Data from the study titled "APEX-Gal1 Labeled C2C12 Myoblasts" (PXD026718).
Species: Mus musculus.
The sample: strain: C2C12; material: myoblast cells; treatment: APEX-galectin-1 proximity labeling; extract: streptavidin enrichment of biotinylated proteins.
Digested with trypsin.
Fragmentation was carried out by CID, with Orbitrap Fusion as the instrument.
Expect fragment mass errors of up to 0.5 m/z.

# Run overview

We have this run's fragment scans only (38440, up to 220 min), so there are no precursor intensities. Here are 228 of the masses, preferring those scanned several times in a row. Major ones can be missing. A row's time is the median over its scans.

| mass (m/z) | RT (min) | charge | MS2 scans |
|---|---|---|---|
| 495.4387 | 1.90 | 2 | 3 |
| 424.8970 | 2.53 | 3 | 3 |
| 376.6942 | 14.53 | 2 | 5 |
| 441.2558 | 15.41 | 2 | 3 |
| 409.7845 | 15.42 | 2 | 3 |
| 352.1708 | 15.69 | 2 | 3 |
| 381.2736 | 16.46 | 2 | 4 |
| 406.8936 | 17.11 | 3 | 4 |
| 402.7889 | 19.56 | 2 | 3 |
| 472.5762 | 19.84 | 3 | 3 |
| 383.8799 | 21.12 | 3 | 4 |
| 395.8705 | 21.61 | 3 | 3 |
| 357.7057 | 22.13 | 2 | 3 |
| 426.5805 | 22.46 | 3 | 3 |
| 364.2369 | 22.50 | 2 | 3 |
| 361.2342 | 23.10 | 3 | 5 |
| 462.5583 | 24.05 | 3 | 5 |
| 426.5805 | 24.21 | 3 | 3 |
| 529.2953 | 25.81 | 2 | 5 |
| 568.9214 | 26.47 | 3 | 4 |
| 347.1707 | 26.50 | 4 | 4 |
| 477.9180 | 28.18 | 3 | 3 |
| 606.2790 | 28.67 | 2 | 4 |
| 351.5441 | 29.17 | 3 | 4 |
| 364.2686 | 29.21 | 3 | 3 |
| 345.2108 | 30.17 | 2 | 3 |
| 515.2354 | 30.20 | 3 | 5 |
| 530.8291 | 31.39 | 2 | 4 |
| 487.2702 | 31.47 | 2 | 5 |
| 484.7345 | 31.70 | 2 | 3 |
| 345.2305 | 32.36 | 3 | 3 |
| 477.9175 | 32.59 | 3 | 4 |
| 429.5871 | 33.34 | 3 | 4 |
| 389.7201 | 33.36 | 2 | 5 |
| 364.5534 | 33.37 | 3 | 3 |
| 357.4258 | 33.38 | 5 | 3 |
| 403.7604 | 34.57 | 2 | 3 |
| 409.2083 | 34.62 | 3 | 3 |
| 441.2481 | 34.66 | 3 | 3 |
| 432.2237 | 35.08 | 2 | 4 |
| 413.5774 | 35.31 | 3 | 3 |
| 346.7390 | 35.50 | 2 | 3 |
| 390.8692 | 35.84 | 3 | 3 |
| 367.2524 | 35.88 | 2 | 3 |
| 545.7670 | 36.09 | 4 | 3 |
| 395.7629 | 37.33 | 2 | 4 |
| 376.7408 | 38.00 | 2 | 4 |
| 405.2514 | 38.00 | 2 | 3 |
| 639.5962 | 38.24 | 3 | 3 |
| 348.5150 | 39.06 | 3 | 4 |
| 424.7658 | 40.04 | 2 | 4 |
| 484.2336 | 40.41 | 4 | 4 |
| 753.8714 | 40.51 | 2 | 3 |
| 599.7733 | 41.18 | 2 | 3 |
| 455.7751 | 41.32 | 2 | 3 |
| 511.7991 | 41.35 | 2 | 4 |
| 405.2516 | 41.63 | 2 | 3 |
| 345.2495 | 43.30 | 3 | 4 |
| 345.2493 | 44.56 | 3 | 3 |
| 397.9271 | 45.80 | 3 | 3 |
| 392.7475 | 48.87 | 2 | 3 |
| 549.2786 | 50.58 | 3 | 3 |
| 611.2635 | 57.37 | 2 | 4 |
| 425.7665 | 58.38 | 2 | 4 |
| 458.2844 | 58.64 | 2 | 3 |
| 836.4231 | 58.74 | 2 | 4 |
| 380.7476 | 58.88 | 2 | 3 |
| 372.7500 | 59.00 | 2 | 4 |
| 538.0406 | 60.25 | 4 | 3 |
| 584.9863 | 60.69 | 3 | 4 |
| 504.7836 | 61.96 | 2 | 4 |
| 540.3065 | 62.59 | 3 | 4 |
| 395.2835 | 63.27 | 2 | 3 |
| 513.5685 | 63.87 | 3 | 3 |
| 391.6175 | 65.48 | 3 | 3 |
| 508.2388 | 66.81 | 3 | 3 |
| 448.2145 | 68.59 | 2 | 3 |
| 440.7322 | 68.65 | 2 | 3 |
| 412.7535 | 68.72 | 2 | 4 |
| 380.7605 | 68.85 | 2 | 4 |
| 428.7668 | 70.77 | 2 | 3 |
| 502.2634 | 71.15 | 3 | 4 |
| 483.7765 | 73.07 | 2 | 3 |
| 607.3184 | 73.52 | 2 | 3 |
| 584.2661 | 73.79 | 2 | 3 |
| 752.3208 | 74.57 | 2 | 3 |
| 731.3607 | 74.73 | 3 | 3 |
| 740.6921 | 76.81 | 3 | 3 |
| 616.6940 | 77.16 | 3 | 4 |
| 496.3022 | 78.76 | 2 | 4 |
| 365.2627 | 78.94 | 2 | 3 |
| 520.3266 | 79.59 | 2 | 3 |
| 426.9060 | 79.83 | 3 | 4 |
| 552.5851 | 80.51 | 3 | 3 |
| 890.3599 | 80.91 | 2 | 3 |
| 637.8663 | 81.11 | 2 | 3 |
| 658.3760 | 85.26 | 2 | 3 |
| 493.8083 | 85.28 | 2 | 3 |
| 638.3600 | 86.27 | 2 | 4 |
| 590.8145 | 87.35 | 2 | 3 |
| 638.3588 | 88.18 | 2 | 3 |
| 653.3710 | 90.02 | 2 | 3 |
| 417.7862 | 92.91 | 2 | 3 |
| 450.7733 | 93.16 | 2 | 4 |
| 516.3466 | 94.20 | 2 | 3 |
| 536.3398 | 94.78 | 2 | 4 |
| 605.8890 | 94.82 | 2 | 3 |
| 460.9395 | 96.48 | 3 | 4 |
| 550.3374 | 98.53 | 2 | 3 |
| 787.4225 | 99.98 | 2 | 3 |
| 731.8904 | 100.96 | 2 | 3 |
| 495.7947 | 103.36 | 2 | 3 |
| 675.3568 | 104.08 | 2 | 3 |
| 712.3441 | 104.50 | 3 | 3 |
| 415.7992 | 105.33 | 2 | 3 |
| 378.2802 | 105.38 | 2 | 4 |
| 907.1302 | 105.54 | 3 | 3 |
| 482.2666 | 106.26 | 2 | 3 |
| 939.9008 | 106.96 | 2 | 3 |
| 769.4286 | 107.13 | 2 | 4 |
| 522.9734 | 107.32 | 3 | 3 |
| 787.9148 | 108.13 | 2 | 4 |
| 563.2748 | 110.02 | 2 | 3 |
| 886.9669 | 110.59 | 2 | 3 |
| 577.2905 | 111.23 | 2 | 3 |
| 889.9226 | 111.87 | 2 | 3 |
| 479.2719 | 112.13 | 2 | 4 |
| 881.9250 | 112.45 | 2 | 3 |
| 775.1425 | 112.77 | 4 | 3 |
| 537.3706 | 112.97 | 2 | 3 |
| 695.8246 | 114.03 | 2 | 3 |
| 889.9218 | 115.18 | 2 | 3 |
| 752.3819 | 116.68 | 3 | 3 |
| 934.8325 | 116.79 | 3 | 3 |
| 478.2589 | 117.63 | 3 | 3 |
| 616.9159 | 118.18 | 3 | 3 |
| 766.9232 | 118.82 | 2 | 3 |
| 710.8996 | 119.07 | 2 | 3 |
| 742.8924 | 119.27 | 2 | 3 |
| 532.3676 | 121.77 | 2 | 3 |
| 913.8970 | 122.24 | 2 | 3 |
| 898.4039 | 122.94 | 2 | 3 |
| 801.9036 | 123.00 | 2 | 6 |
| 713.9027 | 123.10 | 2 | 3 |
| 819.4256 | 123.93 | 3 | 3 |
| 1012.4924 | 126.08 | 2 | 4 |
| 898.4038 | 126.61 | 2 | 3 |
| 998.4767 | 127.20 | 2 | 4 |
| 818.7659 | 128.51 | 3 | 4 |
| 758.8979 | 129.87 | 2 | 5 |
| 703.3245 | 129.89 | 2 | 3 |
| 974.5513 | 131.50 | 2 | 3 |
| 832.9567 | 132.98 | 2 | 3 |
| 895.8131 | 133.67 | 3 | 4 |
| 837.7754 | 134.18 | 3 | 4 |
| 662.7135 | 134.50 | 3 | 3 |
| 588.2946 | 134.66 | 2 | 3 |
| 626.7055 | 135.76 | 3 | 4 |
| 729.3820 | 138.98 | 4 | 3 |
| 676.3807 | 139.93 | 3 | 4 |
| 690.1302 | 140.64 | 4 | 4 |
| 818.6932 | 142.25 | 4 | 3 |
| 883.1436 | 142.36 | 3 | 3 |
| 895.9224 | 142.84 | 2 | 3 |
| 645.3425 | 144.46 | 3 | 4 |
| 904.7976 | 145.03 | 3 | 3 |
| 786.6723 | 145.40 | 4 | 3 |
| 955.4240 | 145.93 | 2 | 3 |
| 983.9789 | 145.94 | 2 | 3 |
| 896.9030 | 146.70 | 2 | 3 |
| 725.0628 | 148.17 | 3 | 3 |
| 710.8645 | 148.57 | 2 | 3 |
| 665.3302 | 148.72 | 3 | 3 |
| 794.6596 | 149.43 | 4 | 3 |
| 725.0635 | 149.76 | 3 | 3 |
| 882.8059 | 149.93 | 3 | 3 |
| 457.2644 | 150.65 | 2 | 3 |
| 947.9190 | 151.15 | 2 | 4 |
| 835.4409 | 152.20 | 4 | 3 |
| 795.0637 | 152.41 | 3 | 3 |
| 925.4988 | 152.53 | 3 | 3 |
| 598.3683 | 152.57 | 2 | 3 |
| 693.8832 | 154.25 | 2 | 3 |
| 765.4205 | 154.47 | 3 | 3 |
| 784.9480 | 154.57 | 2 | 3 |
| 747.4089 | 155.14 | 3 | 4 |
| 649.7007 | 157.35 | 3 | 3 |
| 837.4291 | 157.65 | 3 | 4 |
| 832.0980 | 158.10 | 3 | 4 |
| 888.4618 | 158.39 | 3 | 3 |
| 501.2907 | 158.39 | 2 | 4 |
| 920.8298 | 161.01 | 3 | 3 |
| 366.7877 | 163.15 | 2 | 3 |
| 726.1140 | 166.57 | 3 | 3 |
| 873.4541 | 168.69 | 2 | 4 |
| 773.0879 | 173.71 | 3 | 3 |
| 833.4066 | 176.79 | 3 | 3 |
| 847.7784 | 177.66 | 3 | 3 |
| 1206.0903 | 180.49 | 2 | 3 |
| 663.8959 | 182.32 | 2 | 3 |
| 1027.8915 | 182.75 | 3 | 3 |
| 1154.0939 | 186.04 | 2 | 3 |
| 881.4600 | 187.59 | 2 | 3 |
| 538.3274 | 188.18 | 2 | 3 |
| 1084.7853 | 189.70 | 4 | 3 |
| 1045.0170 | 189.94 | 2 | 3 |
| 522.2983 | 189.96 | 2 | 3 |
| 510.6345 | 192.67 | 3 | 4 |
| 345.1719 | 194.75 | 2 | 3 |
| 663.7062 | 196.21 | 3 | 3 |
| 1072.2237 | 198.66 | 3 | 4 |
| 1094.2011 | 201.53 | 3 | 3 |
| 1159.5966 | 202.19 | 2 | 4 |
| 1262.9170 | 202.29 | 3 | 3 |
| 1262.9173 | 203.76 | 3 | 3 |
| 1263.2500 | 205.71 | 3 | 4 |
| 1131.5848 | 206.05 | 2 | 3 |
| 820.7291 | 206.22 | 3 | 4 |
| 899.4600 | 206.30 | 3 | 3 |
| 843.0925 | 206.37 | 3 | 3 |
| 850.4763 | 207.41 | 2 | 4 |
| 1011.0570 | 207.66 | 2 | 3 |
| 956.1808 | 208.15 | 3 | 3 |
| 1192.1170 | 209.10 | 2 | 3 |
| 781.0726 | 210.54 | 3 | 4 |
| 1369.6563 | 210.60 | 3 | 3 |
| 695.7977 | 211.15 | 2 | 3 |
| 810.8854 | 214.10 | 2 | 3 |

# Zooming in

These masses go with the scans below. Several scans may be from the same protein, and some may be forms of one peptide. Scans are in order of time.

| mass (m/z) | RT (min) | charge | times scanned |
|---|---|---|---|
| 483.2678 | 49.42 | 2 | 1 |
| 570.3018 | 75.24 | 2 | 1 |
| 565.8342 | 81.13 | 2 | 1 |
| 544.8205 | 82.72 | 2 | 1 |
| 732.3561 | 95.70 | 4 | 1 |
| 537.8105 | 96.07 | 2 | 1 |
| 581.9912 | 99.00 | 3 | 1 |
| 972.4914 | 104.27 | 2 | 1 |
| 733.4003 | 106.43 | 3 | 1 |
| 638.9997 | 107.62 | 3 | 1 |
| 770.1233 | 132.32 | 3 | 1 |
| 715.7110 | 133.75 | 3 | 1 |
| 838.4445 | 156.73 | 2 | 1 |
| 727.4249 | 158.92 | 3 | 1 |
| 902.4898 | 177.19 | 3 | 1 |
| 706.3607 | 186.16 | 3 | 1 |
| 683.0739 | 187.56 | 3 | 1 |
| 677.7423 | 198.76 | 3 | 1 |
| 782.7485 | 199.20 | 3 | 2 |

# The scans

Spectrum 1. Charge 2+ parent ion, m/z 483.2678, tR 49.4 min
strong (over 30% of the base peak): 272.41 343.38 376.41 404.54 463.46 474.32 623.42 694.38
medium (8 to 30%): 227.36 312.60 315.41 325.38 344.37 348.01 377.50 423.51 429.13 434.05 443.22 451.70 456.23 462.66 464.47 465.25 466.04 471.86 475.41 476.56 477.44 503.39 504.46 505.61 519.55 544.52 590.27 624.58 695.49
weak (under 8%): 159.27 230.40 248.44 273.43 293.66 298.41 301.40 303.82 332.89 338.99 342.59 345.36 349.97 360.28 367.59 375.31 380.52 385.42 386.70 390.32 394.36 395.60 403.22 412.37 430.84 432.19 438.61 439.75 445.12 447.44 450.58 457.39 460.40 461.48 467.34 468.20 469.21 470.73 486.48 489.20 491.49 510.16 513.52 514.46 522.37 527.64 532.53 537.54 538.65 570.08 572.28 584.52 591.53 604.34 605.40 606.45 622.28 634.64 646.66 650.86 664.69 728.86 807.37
Explained peaks: 376.41 [y1 +K(+229.16)], 463.46 [y2 +S], 623.42 [y3 +C(+57.02)], 694.38 [y4 +A], 348.01 [y4++], 404.54 [y5++ +L], 159.27 [b2 +SA], 272.41 [b3 +L], 343.38 [b4 +A], 503.39 [b5 +C(+57.02)], 590.27 [b6 +S], 606.45 [y3-NH3], 325.38 [b4-H2O], 474.32 [prec-H2O++], 377.50 [y1 13C], 464.47 [y2 13C], 504.46 [b5 13C], 624.58 [y3 13C], 695.49 [y4 13C]
Best hit: SALAC(+57.02)SK(+229.16)
How sure: 99%
Alternative assignments: nothing close
Protein: Aminopeptidase N (Anpep, P97449)

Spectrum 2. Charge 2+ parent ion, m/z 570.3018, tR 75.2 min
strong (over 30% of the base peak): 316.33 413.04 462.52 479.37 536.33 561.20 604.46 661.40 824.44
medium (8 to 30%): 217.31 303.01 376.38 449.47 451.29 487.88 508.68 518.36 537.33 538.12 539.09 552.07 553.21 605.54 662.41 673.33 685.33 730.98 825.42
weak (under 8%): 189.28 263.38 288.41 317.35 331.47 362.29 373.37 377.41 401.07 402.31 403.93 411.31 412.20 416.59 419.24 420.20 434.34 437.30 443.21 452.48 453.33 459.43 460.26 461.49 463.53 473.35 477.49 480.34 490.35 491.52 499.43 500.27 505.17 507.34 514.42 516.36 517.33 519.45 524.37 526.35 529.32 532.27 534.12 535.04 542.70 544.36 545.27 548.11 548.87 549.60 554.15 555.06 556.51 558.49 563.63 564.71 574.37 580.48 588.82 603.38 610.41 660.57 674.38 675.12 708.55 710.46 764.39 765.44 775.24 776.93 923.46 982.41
Explained peaks: 376.38 [y1 +K(+229.16)], 507.34 [y2 +M], 604.46 [y3 +P], 661.40 [y4 +G], 824.44 [y5 +Y], 413.04 [y5++], 462.52 [y6++ +V], 217.31 [b2 +SE], 316.33 [b3 +V], 479.37 [b4 +Y], 536.33 [b5 +G], 764.39 [b7 +PM], 490.35 [y2-NH3], 518.36 [b5-H2O], 451.29 [a4], 561.20 [prec-H2O++], 377.41 [y1 13C], 480.34 [b4 13C], 519.45 [b5-H2O 13C], 537.33 [b5 13C], 605.54 [y3 13C], 662.41 [y4 13C], 765.44 [b7 13C], 825.42 [y5 13C]
Best hit: SEVYGPMK(+229.16)
How sure: 99%
Alternative assignments: nothing close
Protein: Aminopeptidase N (Anpep, P97449)

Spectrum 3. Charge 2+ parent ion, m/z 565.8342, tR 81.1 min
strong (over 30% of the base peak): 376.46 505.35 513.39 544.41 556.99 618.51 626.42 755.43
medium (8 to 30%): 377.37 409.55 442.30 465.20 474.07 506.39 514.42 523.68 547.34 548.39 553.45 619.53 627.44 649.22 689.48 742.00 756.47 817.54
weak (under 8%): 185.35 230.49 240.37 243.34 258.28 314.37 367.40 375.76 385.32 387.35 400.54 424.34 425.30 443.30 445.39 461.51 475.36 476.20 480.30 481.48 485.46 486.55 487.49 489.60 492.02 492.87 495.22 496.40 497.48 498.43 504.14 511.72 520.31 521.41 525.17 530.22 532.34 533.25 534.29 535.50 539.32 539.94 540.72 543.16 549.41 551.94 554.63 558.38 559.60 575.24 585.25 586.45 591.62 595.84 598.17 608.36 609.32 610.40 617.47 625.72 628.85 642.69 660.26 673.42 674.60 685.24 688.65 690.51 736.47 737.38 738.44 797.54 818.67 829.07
Explained peaks: 376.46 [y1 +K(+229.16)], 505.35 [y2 +E], 618.51 [y3 +L], 689.48 [y4 +A], 817.54 [y5 +Q], 409.55 [y5++], 474.07 [y6++ +E], 442.30 [b4], 513.39 [b5 +A], 626.42 [b6 +L], 755.43 [b7 +E], 608.36 [b6-H2O], 738.44 [b7-NH3], 556.99 [prec-H2O++], 377.37 [y1 13C], 443.30 [b4 13C], 506.39 [y2 13C], 514.42 [b5 13C], 619.53 [y3 13C], 627.44 [b6 13C], 690.51 [y4 13C], 756.47 [b7 13C], 818.67 [y5 13C]
Best hit: ALEQALEK(+229.16)
How sure: 99%
Alternative assignments: nothing close
Protein: Aminopeptidase N (Anpep, P97449)

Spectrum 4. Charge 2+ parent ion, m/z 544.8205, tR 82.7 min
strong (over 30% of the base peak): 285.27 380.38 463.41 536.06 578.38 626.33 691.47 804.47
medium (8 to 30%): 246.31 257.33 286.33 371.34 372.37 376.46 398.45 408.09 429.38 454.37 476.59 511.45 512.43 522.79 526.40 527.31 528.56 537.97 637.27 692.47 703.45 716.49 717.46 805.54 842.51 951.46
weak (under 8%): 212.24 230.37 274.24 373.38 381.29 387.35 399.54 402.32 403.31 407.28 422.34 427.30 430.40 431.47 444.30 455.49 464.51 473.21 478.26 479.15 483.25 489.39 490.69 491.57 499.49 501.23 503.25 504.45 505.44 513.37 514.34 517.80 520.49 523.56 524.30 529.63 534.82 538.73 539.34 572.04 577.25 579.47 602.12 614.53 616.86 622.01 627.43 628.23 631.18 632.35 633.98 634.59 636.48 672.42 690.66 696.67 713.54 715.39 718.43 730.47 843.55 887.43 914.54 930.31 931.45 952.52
Explained peaks: 376.46 [y1 +K(+229.16)], 463.41 [y2 +S], 578.38 [y3 +D], 691.47 [y4 +L], 804.47 [y5 +L], 951.46 [y6 +F], 476.59 [y6++], 285.27 [b2 +HF], 398.45 [b3 +L], 511.45 [b4 +L], 626.33 [b5 +D], 713.54 [b6 +S], 380.38 [b3-H2O], 257.33 [a2], 536.06 [prec-H2O++], 381.29 [b3-H2O 13C], 399.54 [b3 13C], 464.51 [y2 13C], 512.43 [b4 13C], 579.47 [y3 13C], 627.43 [b5 13C], 692.47 [y4 13C], 805.54 [y5 13C], 952.52 [y6 13C]
Best hit: HFLLDSK(+229.16)
How sure: 98%
Alternative assignments: nothing close
Protein: Aminopeptidase N (Anpep, P97449)

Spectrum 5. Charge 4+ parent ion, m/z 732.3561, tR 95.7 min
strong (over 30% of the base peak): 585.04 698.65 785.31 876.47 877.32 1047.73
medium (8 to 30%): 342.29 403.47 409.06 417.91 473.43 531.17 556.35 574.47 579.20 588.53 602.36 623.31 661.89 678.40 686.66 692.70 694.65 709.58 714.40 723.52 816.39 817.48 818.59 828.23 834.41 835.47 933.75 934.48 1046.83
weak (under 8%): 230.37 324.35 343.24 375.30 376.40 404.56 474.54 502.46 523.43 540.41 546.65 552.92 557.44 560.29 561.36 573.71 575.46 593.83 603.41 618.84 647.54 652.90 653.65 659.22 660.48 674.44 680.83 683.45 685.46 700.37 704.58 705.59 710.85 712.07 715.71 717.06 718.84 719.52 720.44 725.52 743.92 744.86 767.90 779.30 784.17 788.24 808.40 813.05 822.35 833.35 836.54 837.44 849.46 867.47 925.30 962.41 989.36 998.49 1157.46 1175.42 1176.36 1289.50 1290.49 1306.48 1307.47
Explained peaks: 376.40 [y1 +K(+229.16)], 473.43 [y2 +P], 704.58 [y10++], 828.23 [y12++ +SC(+57.02)], 585.04 [y13+++ +P], 623.31 [y14+++ +D], 998.49 [y15++ +E], 698.65 [y16+++ +P], 834.41 [b5], 417.91 [b5++], 531.17 [b7++ +PE], 556.35 [b3-H2O or y3-H2O], 574.47 [y3 or b3], 588.53 [b8++ or y8++], 785.31 [y18+++ or b18+++], 876.47 [y13++ or b13++], 474.54 [y2 13C], 835.47 [b5 13C]
Best hit: ESK(+229.16)PYPEDPSC(+57.02)TMTEFHSTPK(+229.16)
How sure: 99%
Alternative assignments: nothing close
Protein: Aminopeptidase N (Anpep, P97449)

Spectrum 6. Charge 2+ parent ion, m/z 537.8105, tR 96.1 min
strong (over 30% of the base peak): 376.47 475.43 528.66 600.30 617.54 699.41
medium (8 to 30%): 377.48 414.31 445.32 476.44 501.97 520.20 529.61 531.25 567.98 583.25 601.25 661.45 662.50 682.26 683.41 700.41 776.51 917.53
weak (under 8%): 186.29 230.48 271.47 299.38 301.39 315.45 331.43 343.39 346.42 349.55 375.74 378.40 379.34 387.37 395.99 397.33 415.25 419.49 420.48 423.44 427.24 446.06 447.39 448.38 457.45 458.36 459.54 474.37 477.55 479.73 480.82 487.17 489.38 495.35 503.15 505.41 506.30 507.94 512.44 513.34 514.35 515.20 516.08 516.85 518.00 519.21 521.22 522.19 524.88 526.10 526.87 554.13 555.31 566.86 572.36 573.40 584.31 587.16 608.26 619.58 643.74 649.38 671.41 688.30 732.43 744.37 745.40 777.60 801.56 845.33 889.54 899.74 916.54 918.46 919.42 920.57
Explained peaks: 376.47 [y1 +K(+229.16)], 475.43 [y2 +V], 661.45 [y3 +W], 776.51 [y4 +D], 889.54 [y5 +I], 445.32 [y5++], 414.31 [b4], 600.30 [b5 +W], 699.41 [b6 +V], 458.36 [y2-NH3], 397.33 [b4-NH3], 583.25 [b5-NH3], 528.66 [prec-H2O++], 377.48 [y1 13C], 415.25 [b4 13C], 476.44 [y2 13C], 584.31 [b5-NH3 13C], 601.25 [b5 13C], 662.50 [y3 13C], 700.41 [b6 13C], 777.60 [y4 13C]
Best hit: ANIDWVK(+229.16)
How sure: 99%
Alternative assignments: nothing close
Protein: Aminopeptidase N (Anpep, P97449)

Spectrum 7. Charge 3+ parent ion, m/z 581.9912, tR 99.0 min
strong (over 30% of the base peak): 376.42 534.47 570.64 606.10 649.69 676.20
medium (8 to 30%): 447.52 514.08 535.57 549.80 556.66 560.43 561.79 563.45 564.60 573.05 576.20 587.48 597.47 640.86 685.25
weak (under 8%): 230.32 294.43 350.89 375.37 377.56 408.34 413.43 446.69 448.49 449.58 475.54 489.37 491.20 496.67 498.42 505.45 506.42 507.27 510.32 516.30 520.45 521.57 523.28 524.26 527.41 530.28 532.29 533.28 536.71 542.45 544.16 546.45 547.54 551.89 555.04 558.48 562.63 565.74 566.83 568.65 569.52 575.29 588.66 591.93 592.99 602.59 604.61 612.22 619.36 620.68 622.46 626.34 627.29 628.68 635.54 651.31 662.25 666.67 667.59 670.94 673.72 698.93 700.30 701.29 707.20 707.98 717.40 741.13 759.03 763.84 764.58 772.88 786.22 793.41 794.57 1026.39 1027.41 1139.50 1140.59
Explained peaks: 376.42 [y1 +K(+229.16)], 447.52 [y2 +A], 534.47 [y3 +S], 563.45 [b5], 514.08 [b9++], 570.64 [b10++ +L], 606.10 [b11++ +A], 649.69 [b12++ +S], 685.25 [b13++ +A], 587.48 [y4-H2O], 408.34 [b4-H2O], 676.20 [b13-H2O++], 561.79 [b10-H2O++ or b10-NH3++], 576.20 [prec-H2O+++], 377.56 [y1 13C], 448.49 [y2 13C], 535.57 [y3 13C], 588.66 [y4-H2O 13C]
Best hit: AQIIHDSFNLASAK(+229.16)
How sure: 95%
Alternative assignments: nothing close
Protein: Aminopeptidase N (Anpep, P97449)

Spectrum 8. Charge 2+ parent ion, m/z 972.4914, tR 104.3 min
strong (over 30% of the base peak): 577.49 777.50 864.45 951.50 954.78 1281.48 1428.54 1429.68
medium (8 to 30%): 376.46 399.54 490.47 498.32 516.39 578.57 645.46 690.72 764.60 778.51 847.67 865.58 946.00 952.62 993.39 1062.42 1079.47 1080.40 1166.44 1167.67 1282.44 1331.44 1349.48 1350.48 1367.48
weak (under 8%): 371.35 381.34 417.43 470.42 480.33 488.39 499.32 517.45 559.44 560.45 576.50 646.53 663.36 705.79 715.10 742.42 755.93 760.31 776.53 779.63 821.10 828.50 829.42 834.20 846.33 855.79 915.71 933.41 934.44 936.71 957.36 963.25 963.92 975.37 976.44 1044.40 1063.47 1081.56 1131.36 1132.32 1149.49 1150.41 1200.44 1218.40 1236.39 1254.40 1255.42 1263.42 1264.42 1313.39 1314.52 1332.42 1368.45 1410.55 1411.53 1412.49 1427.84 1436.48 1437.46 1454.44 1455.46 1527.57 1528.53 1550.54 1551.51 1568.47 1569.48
Explained peaks: 376.46 [y1 +K(+229.16)], 490.47 [y2 +N], 577.49 [y3 +S], 690.72 [y4 +I], 777.50 [y5 +S], 864.45 [y6 +S], 951.50 [y7 +S], 1079.47 [y8 +Q], 1166.44 [y9 +S], 1281.48 [y10 +D], 1428.54 [y11 +F], 764.60 [y12++ +V], 516.39 [b5], 663.36 [b6 +F], 993.39 [b9 +DSQ], 1080.40 [b10 +S], 1254.40 [b12 +SS], 1367.48 [b13 +I], 559.44 [y3-H2O], 498.32 [b5-H2O], 645.46 [b6-H2O], 975.37 [b9-H2O], 1349.48 [b13-H2O], 488.39 [a5], 1062.42 [b10-H2O or y8-NH3], 499.32 [b5-H2O 13C], 517.45 [b5 13C], 578.57 [y3 13C], 646.53 [b6-H2O 13C], 865.58 [y6 13C], 952.62 [y7 13C], 1081.56 [b10 13C], 1255.42 [b12 13C], 1282.44 [y10 13C], 1350.48 [b13-H2O 13C], 1368.45 [b13 13C], 1429.68 [y11 13C]
Best hit: ESSLVFDSQSSSISNK(+229.16)
How sure: 99%
Alternative assignments: nothing close
Protein: Aminopeptidase N (Anpep, P97449)

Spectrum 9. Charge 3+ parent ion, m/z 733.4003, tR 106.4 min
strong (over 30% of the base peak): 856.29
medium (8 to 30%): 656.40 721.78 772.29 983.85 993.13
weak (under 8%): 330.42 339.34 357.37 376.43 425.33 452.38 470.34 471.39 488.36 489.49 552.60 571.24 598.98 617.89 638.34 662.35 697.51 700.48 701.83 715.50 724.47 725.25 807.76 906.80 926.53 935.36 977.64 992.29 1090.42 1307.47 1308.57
Explained peaks: 772.29 [y11++], 807.76 [y12++ +A], 856.29 [y13++ +P], 571.24 [y13+++], 906.80 [y14++ +T], 935.36 [y15++ +G], 992.29 [y16++ +D], 488.36 [b5], 656.40 [b7 +PA], 470.34 [b5-H2O], 983.85 [y16-H2O++ or y16-NH3++], 471.39 [b5-H2O 13C]
Best hit: TLDGTPAPNIDK(+229.16)TELVER
How sure: 90%
Alternative assignments: nothing close
Protein: Aminopeptidase N (Anpep, P97449)

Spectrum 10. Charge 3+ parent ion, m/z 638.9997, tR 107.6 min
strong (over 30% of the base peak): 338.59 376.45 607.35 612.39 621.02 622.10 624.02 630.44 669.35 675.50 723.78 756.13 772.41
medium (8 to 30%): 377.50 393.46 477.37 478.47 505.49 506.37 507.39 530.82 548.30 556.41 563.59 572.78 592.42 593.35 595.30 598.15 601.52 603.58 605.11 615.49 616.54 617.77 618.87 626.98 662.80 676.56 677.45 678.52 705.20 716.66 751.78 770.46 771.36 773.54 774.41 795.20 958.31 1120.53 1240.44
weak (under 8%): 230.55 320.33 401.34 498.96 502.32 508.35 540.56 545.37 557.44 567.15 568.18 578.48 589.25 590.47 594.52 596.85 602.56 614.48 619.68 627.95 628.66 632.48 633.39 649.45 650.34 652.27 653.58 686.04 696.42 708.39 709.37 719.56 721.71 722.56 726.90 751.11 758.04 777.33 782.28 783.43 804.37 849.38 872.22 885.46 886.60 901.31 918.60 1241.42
Explained peaks: 376.45 [y1 +K(+229.16)], 578.48 [y3 +AM], 675.50 [y4 +P], 338.59 [y4++], 804.37 [y5 +E], 662.80 [y9++], 592.42 [b3 +K(+229.16)SF], 849.38 [b5 +PC(+57.02)], 498.96 [b6++ +F], 556.41 [b7++ +D], 621.02 [b8++ +E], 669.35 [b9++ +P], 705.20 [b10++ +A], 770.46 [b11++ or y11-H2O++], 377.50 [y1 13C], 676.56 [y4 13C]
Best hit: K(+229.16)SFPC(+57.02)FDEPAMK(+229.16)
How sure: 85%
Alternative assignments: (+229.16)-KSFPC(+57.02)FDEPAMK(+229.16), probability 5%
Localization is not certain.
Protein: Aminopeptidase N (Anpep, P97449)

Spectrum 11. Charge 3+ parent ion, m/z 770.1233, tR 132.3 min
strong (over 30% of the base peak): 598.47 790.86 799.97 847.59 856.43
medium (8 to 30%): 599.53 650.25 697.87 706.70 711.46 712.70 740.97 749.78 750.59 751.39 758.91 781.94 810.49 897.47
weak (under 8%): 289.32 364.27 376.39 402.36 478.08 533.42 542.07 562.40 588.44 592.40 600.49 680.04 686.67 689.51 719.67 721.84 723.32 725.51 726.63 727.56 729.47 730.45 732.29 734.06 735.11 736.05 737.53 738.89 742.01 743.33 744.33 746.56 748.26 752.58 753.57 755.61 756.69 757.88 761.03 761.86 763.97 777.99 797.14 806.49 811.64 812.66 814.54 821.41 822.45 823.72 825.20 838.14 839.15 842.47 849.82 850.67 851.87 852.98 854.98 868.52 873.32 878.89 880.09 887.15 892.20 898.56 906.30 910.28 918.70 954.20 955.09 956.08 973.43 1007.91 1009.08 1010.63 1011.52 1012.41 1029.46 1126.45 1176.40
Explained peaks: 402.36 [y3 +INR], 598.47 [y5 +PV], 711.46 [y6 +I], 810.49 [y7 +V], 897.47 [y8 +S], 650.25 [b9++], 706.70 [b10++ +L], 749.78 [b11++ +S], 856.43 [b13++ +VI], 954.20 [b15++ +PV], 740.97 [b11-H2O++], 697.87 [b10-NH3++ or b10-H2O++], 790.86 [b12-H2O++ or b12-NH3++], 898.56 [y8 13C]
Best hit: K(+229.16)LQNQLQTDLSVIPVINR
How sure: 90%
Alternative assignments: nothing close
Protein: Aminopeptidase N (Anpep, P97449)

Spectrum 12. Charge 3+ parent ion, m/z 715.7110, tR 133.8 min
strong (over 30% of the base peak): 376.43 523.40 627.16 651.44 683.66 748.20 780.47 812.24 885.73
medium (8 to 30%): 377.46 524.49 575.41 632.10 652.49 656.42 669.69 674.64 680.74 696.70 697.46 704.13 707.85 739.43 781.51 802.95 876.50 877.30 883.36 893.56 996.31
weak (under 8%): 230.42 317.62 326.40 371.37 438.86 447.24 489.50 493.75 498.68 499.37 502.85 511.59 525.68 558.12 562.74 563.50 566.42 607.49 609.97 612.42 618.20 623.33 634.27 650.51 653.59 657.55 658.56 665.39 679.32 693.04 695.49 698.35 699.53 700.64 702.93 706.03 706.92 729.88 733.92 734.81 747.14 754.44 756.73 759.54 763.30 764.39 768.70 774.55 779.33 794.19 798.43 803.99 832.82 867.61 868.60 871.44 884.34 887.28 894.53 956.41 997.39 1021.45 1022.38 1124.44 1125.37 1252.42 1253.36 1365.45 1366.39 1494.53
Explained peaks: 376.43 [y1 +K(+229.16)], 523.40 [y2 +F], 651.44 [y3 +Q], 780.47 [y4 +E], 893.56 [y5 +L], 575.41 [y7++ +QQ], 632.10 [y8++ +L], 696.70 [y9++ +E], 754.44 [b6], 883.36 [b7 +E], 627.16 [b10++ +LQQ], 683.66 [b11++ +L], 748.20 [b12++ +E], 812.24 [b13++ +Q], 885.73 [b14++ +F], 674.64 [b11-H2O++], 802.95 [b13-H2O++], 876.50 [y5-NH3 or b14-H2O++], 377.46 [y1 13C], 524.49 [y2 13C], 652.49 [y3 13C], 781.51 [y4 13C], 884.34 [b7 13C], 894.53 [y5 13C]
Best hit: RFSSEFELQQLEQFK(+229.16)
How sure: 99%
Alternative assignments: nothing close
Protein: Aminopeptidase N (Anpep, P97449)

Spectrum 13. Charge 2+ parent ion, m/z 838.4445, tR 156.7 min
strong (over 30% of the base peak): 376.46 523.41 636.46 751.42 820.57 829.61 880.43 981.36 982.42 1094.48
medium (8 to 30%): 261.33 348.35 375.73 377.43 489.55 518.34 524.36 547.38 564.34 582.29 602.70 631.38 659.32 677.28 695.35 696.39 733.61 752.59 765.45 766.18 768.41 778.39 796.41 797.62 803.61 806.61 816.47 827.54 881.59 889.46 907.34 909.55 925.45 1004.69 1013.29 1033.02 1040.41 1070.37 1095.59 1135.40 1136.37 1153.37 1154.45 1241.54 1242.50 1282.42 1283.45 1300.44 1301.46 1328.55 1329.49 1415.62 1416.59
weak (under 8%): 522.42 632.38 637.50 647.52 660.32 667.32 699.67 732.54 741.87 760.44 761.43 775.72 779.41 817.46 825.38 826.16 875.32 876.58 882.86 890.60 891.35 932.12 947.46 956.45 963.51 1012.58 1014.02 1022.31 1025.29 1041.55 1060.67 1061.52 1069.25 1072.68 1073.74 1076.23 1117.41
Explained peaks: 523.41 [y2 +FK(+229.16)], 636.46 [y3 +L], 751.42 [y4 +D], 880.43 [y5 +E], 981.36 [y6 +T], 1094.48 [y7 +L], 1241.54 [y8 +F], 1328.55 [y9 +S], 1415.62 [y10 +S], 695.35 [b6], 1040.41 [b9 +TED], 1153.37 [b10 +L], 1300.44 [b11 +F], 963.51 [y6-H2O], 677.28 [b6-H2O], 907.34 [b8-H2O], 1022.31 [b9-H2O], 1135.40 [b10-H2O], 1282.42 [b11-H2O], 829.61 [prec-H2O++], 524.36 [y2 13C], 637.50 [y3 13C], 696.39 [b6 13C], 752.59 [y4 13C], 881.59 [y5 13C], 982.42 [y6 13C], 1041.55 [b9 13C], 1095.59 [y7 13C], 1136.37 [b10-H2O 13C], 1154.45 [b10 13C], 1242.50 [y8 13C], 1283.45 [b11-H2O 13C], 1301.46 [b11 13C], 1329.49 [y9 13C], 1416.59 [y10 13C]
Best hit: M(+15.99)LSSFLTEDLFK(+229.16)
How sure: 99%
Alternative assignments: nothing close
Protein: Aminopeptidase N (Anpep, P97449)

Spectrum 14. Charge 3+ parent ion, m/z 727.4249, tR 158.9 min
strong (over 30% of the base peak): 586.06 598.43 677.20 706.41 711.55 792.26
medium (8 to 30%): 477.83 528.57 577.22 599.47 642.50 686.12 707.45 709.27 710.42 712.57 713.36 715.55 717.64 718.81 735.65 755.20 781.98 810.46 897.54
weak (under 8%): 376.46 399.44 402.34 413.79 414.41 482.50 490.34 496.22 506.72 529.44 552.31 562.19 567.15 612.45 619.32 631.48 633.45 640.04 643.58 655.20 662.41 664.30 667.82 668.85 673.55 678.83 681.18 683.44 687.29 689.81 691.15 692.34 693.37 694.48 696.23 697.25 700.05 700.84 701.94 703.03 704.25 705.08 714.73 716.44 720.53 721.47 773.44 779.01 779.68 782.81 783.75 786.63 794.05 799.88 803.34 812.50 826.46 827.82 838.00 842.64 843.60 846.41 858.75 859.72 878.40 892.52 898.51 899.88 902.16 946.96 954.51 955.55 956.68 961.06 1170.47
Compared with scan 11, the neutral mass is about 128.10 Da lighter. Shared peaks include that scan's y5, y6, y7 and y8. Shifted by that mass, divided by the ion's charge: that scan's b9++ to 586.06 (b8++ here), b10++ to 642.50 (b9++ here), b11++ to 686.12 (b10++ here), b13++ to 792.26 (b12++ here).
Explained peaks: 598.43 [y5], 711.55 [y6 +I], 810.46 [y7 +V], 897.54 [y8 +S], 826.46 [b5], 954.51 [b6 +Q], 477.83 [b6++], 586.06 [b8++ +TD], 642.50 [b9++ +L], 686.12 [b10++ +S], 735.65 [b11++ +V], 792.26 [b12++ +I], 599.47 [y5 13C], 712.57 [y6 13C], 898.51 [y8 13C], 955.55 [b6 13C]
Best hit: (+229.16)-LQNQLQTDLSVIPVINR
How sure: 99%
Alternative assignments: nothing close
Protein: Aminopeptidase N (Anpep, P97449)

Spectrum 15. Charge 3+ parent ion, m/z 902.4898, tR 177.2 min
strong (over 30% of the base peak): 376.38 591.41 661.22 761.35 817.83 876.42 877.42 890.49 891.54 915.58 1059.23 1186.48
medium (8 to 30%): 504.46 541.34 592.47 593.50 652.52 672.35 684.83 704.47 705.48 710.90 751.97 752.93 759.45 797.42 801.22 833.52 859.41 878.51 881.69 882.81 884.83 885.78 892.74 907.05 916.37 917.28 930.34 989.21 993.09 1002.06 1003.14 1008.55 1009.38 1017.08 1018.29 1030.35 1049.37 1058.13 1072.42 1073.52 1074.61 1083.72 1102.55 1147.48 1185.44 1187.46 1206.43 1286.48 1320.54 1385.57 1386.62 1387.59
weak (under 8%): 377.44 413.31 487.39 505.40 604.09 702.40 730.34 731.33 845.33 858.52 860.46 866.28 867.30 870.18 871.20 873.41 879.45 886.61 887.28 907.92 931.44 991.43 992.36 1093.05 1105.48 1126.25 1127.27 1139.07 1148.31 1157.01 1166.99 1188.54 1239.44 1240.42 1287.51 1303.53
Explained peaks: 376.38 [y1 +K(+229.16)], 504.46 [y2 +Q], 591.41 [y3 +S], 704.47 [y4 +I], 833.52 [y5 +E], 890.49 [y6 +G], 1105.48 [y8 +NT], 761.35 [y12++], 817.83 [y13++ +I], 915.58 [y15++ +PV], 989.21 [y16++ +F], 413.31 [b3 +WIL], 541.34 [b4 +Q], 672.35 [b5 +M], 876.42 [b7 +GF], 801.22 [b14++], 1058.13 [b19++], 859.41 [b7-NH3], 377.44 [y1 13C], 505.40 [y2 13C], 592.47 [y3 13C], 705.48 [y4 13C], 860.46 [b7-NH3 13C], 877.42 [b7 13C]
Best hit: WILQMGFPVITVNTNTGEISQK(+229.16)
How sure: 99%
Alternative assignments: nothing close
Protein: Aminopeptidase N (Anpep, P97449)

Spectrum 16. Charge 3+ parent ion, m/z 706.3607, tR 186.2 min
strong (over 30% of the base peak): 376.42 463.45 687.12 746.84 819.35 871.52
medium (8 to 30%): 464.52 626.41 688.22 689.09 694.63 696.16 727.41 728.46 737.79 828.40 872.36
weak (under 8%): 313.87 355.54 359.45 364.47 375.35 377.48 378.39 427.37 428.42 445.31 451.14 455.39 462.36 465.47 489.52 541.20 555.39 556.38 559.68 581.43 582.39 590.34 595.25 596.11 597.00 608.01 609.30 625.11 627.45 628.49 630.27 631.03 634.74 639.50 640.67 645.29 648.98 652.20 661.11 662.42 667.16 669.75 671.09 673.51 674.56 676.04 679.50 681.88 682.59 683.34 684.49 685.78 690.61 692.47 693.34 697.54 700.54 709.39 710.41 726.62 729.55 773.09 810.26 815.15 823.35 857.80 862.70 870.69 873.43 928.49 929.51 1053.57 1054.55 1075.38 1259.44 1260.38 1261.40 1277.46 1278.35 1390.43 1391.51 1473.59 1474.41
Explained peaks: 376.42 [y1 +K(+229.16)], 463.45 [y2 +S], 626.41 [y3 +Y], 727.41 [y4 +T], 364.47 [y4++], 652.20 [y9++], 928.49 [b8], 639.50 [b11++ +FDS], 696.16 [b12++ +I], 746.84 [b13++ +T], 871.52 [b15++ +YS], 709.39 [y4-H2O], 687.12 [b12-H2O++], 819.35 [b14-H2O++], 862.70 [b15-H2O++], 700.54 [prec-H2O+++], 377.48 [y1 13C], 464.52 [y2 13C], 627.45 [y3 13C], 710.41 [y4-H2O 13C], 728.46 [y4 13C], 929.51 [b8 13C]
Best hit: TPDQIMELFDSITYSK(+229.16)
How sure: 98%
Alternative assignments: nothing close
Protein: Aminopeptidase N (Anpep, P97449)

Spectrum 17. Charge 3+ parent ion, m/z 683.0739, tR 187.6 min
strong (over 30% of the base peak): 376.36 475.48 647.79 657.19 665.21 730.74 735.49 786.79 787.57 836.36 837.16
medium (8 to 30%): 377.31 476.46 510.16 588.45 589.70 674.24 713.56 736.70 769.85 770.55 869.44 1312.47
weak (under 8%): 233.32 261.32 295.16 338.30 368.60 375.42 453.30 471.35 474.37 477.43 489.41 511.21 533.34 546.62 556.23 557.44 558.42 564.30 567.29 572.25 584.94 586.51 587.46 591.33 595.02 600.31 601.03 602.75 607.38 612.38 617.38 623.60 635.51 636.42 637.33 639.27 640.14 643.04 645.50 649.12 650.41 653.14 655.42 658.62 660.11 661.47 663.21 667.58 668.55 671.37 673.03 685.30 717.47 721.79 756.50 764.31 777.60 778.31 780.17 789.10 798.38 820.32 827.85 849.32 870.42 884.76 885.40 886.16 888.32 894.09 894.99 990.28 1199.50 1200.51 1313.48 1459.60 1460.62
Explained peaks: 376.36 [y1 +K(+229.16)], 475.48 [y2 +V], 588.45 [y3 +L], 735.49 [y4 +F], 589.70 [y8++], 789.10 [y12++], 894.09 [y14++ +PI], 471.35 [b4], 572.25 [b5 +T], 685.30 [b6 +L], 756.50 [b7 +A], 869.44 [b8 +L], 1199.50 [b11 +DNT], 1312.47 [b12 +L], 657.19 [b12++], 730.74 [b13++ +F], 786.79 [b14++ +L], 836.36 [b15++ +V], 453.30 [b4-H2O], 647.79 [b12-H2O++], 377.31 [y1 13C], 476.46 [y2 13C], 870.42 [b8 13C], 1200.51 [b11 13C], 1313.48 [b12 13C]
Best hit: M(+15.99)IPITLALDNTLFLVK(+229.16)
How sure: 99%
Alternative assignments: nothing close
Protein: Aminopeptidase N (Anpep, P97449)

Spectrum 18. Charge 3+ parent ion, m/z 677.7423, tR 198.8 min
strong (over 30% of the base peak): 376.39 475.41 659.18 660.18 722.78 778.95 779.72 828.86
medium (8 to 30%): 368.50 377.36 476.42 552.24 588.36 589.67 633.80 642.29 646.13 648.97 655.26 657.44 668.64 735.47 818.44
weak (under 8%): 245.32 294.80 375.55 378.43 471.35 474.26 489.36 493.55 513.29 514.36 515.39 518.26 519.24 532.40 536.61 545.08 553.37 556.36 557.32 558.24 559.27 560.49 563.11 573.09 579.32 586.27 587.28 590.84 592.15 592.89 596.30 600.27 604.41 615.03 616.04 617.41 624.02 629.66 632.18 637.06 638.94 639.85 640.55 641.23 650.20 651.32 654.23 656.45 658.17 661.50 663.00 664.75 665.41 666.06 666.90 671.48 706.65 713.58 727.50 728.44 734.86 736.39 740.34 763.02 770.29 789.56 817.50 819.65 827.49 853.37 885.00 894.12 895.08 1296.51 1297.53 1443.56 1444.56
Compared with scan 17, the neutral mass is about 15.99 Da lighter. Recurring here: scan 17's y1, y2, y3, y4, y8++ and y14++. Moved by the same mass, divided by the ion's charge: scan 17's b5 to 556.36, b7 to 740.34, b12++ to 648.97, b13++ to 722.78, b14++ to 778.95.
Explained peaks: 376.39 [y1 +K(+229.16)], 475.41 [y2 +V], 588.36 [y3 +L], 735.47 [y4 +F], 368.50 [y4++], 589.67 [y8++], 646.13 [y9++ +L], 894.12 [y14++], 556.36 [b5], 740.34 [b7 +LA], 648.97 [b12++], 722.78 [b13++ +F], 778.95 [b14++ +L], 828.86 [b15++ +V], 377.36 [y1 13C], 476.42 [y2 13C], 557.32 [b5 13C], 736.39 [y4 13C]
Best hit: MIPITLALDNTLFLVK(+229.16)
How sure: 99%
Alternative assignments: nothing close
Protein: Aminopeptidase N (Anpep, P97449)

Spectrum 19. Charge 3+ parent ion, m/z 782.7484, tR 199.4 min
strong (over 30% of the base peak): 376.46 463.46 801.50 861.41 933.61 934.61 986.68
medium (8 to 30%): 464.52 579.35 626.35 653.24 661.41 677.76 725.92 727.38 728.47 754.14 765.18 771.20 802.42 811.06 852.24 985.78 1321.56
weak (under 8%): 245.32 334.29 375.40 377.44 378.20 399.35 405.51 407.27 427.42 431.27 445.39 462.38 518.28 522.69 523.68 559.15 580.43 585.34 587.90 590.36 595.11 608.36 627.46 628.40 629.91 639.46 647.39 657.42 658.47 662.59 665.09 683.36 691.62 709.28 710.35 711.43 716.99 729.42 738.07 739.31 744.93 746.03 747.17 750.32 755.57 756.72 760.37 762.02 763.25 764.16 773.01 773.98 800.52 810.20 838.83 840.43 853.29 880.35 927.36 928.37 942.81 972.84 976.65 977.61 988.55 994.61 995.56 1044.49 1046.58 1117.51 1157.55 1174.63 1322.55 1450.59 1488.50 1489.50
Relative to scan 16, the neutral mass is about 229.16 Da heavier. The peaks in common include scan 16's y1, y2, y3 and y4. Shifted by that mass, divided by the ion's charge: that scan's b8 to 1157.55, b11++ to 754.14, b13++ to 861.41, b15++ to 985.78.
Explained peaks: 376.46 [y1 +K(+229.16)], 463.46 [y2 +S], 626.35 [y3 +Y], 727.38 [y4 +T], 1044.49 [b7], 1157.55 [b8 +L], 579.35 [b8++], 653.24 [b9++ +F], 754.14 [b11++ +DS], 861.41 [b13++ +IT], 985.78 [b15++ +YS], 608.36 [y3-H2O], 744.93 [b11-H2O++], 801.50 [b12-H2O++], 852.24 [b13-H2O++], 933.61 [b14-H2O++], 377.44 [y1 13C], 464.52 [y2 13C], 627.46 [y3 13C], 728.47 [y4 13C]
Best hit: (+229.16)-TPDQIMELFDSITYSK(+229.16)
How sure: 98%
Alternative assignments: nothing close
Protein: Aminopeptidase N (Anpep, P97449)

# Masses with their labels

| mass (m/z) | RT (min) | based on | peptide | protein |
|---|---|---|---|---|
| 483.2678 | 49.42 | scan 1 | SALAC(+57.02)SK(+229.16) | Anpep |
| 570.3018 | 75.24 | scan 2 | SEVYGPMK(+229.16) | Anpep |
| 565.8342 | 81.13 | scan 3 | ALEQALEK(+229.16) | Anpep |
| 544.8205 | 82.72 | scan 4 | HFLLDSK(+229.16) | Anpep |
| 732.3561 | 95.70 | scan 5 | ESK(+229.16)PYPEDPSC(+57.02)TMTEFHSTPK(+229.16) | Anpep |
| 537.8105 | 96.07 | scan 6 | ANIDWVK(+229.16) | Anpep |
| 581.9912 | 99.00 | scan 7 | AQIIHDSFNLASAK(+229.16) | Anpep |
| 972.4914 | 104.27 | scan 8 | ESSLVFDSQSSSISNK(+229.16) | Anpep |
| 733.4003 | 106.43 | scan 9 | TLDGTPAPNIDK(+229.16)TELVER | Anpep |
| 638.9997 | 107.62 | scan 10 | K(+229.16)SFPC(+57.02)FDEPAMK(+229.16) (site uncertain) | Anpep |
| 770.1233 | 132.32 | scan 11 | K(+229.16)LQNQLQTDLSVIPVINR | Anpep |
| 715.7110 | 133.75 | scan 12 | RFSSEFELQQLEQFK(+229.16) | Anpep |
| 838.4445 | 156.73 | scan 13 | M(+15.99)LSSFLTEDLFK(+229.16) | Anpep |
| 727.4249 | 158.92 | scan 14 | (+229.16)-LQNQLQTDLSVIPVINR | Anpep |
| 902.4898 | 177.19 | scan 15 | WILQMGFPVITVNTNTGEISQK(+229.16) | Anpep |
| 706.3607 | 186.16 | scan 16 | TPDQIMELFDSITYSK(+229.16) | Anpep |
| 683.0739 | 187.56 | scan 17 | M(+15.99)IPITLALDNTLFLVK(+229.16) | Anpep |
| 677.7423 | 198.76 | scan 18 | MIPITLALDNTLFLVK(+229.16) | Anpep |
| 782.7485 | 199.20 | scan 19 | (+229.16)-TPDQIMELFDSITYSK(+229.16) | Anpep |

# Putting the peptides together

- Scans 1, 2, 3, 4, 5, 6, 7, 8, 9, 10, 11, 12, 13, 14, 15, 16, 17, 18 and 19: 17 peptides of Aminopeptidase N (Anpep, P97449). These scans cover residues 141-158, 219-230, 253-273, 363-378, 463-478, 485-496, 543-571, 640-687, 711-718, 829-835, 907-921, 935-942 and 945-951 of its 966 residues.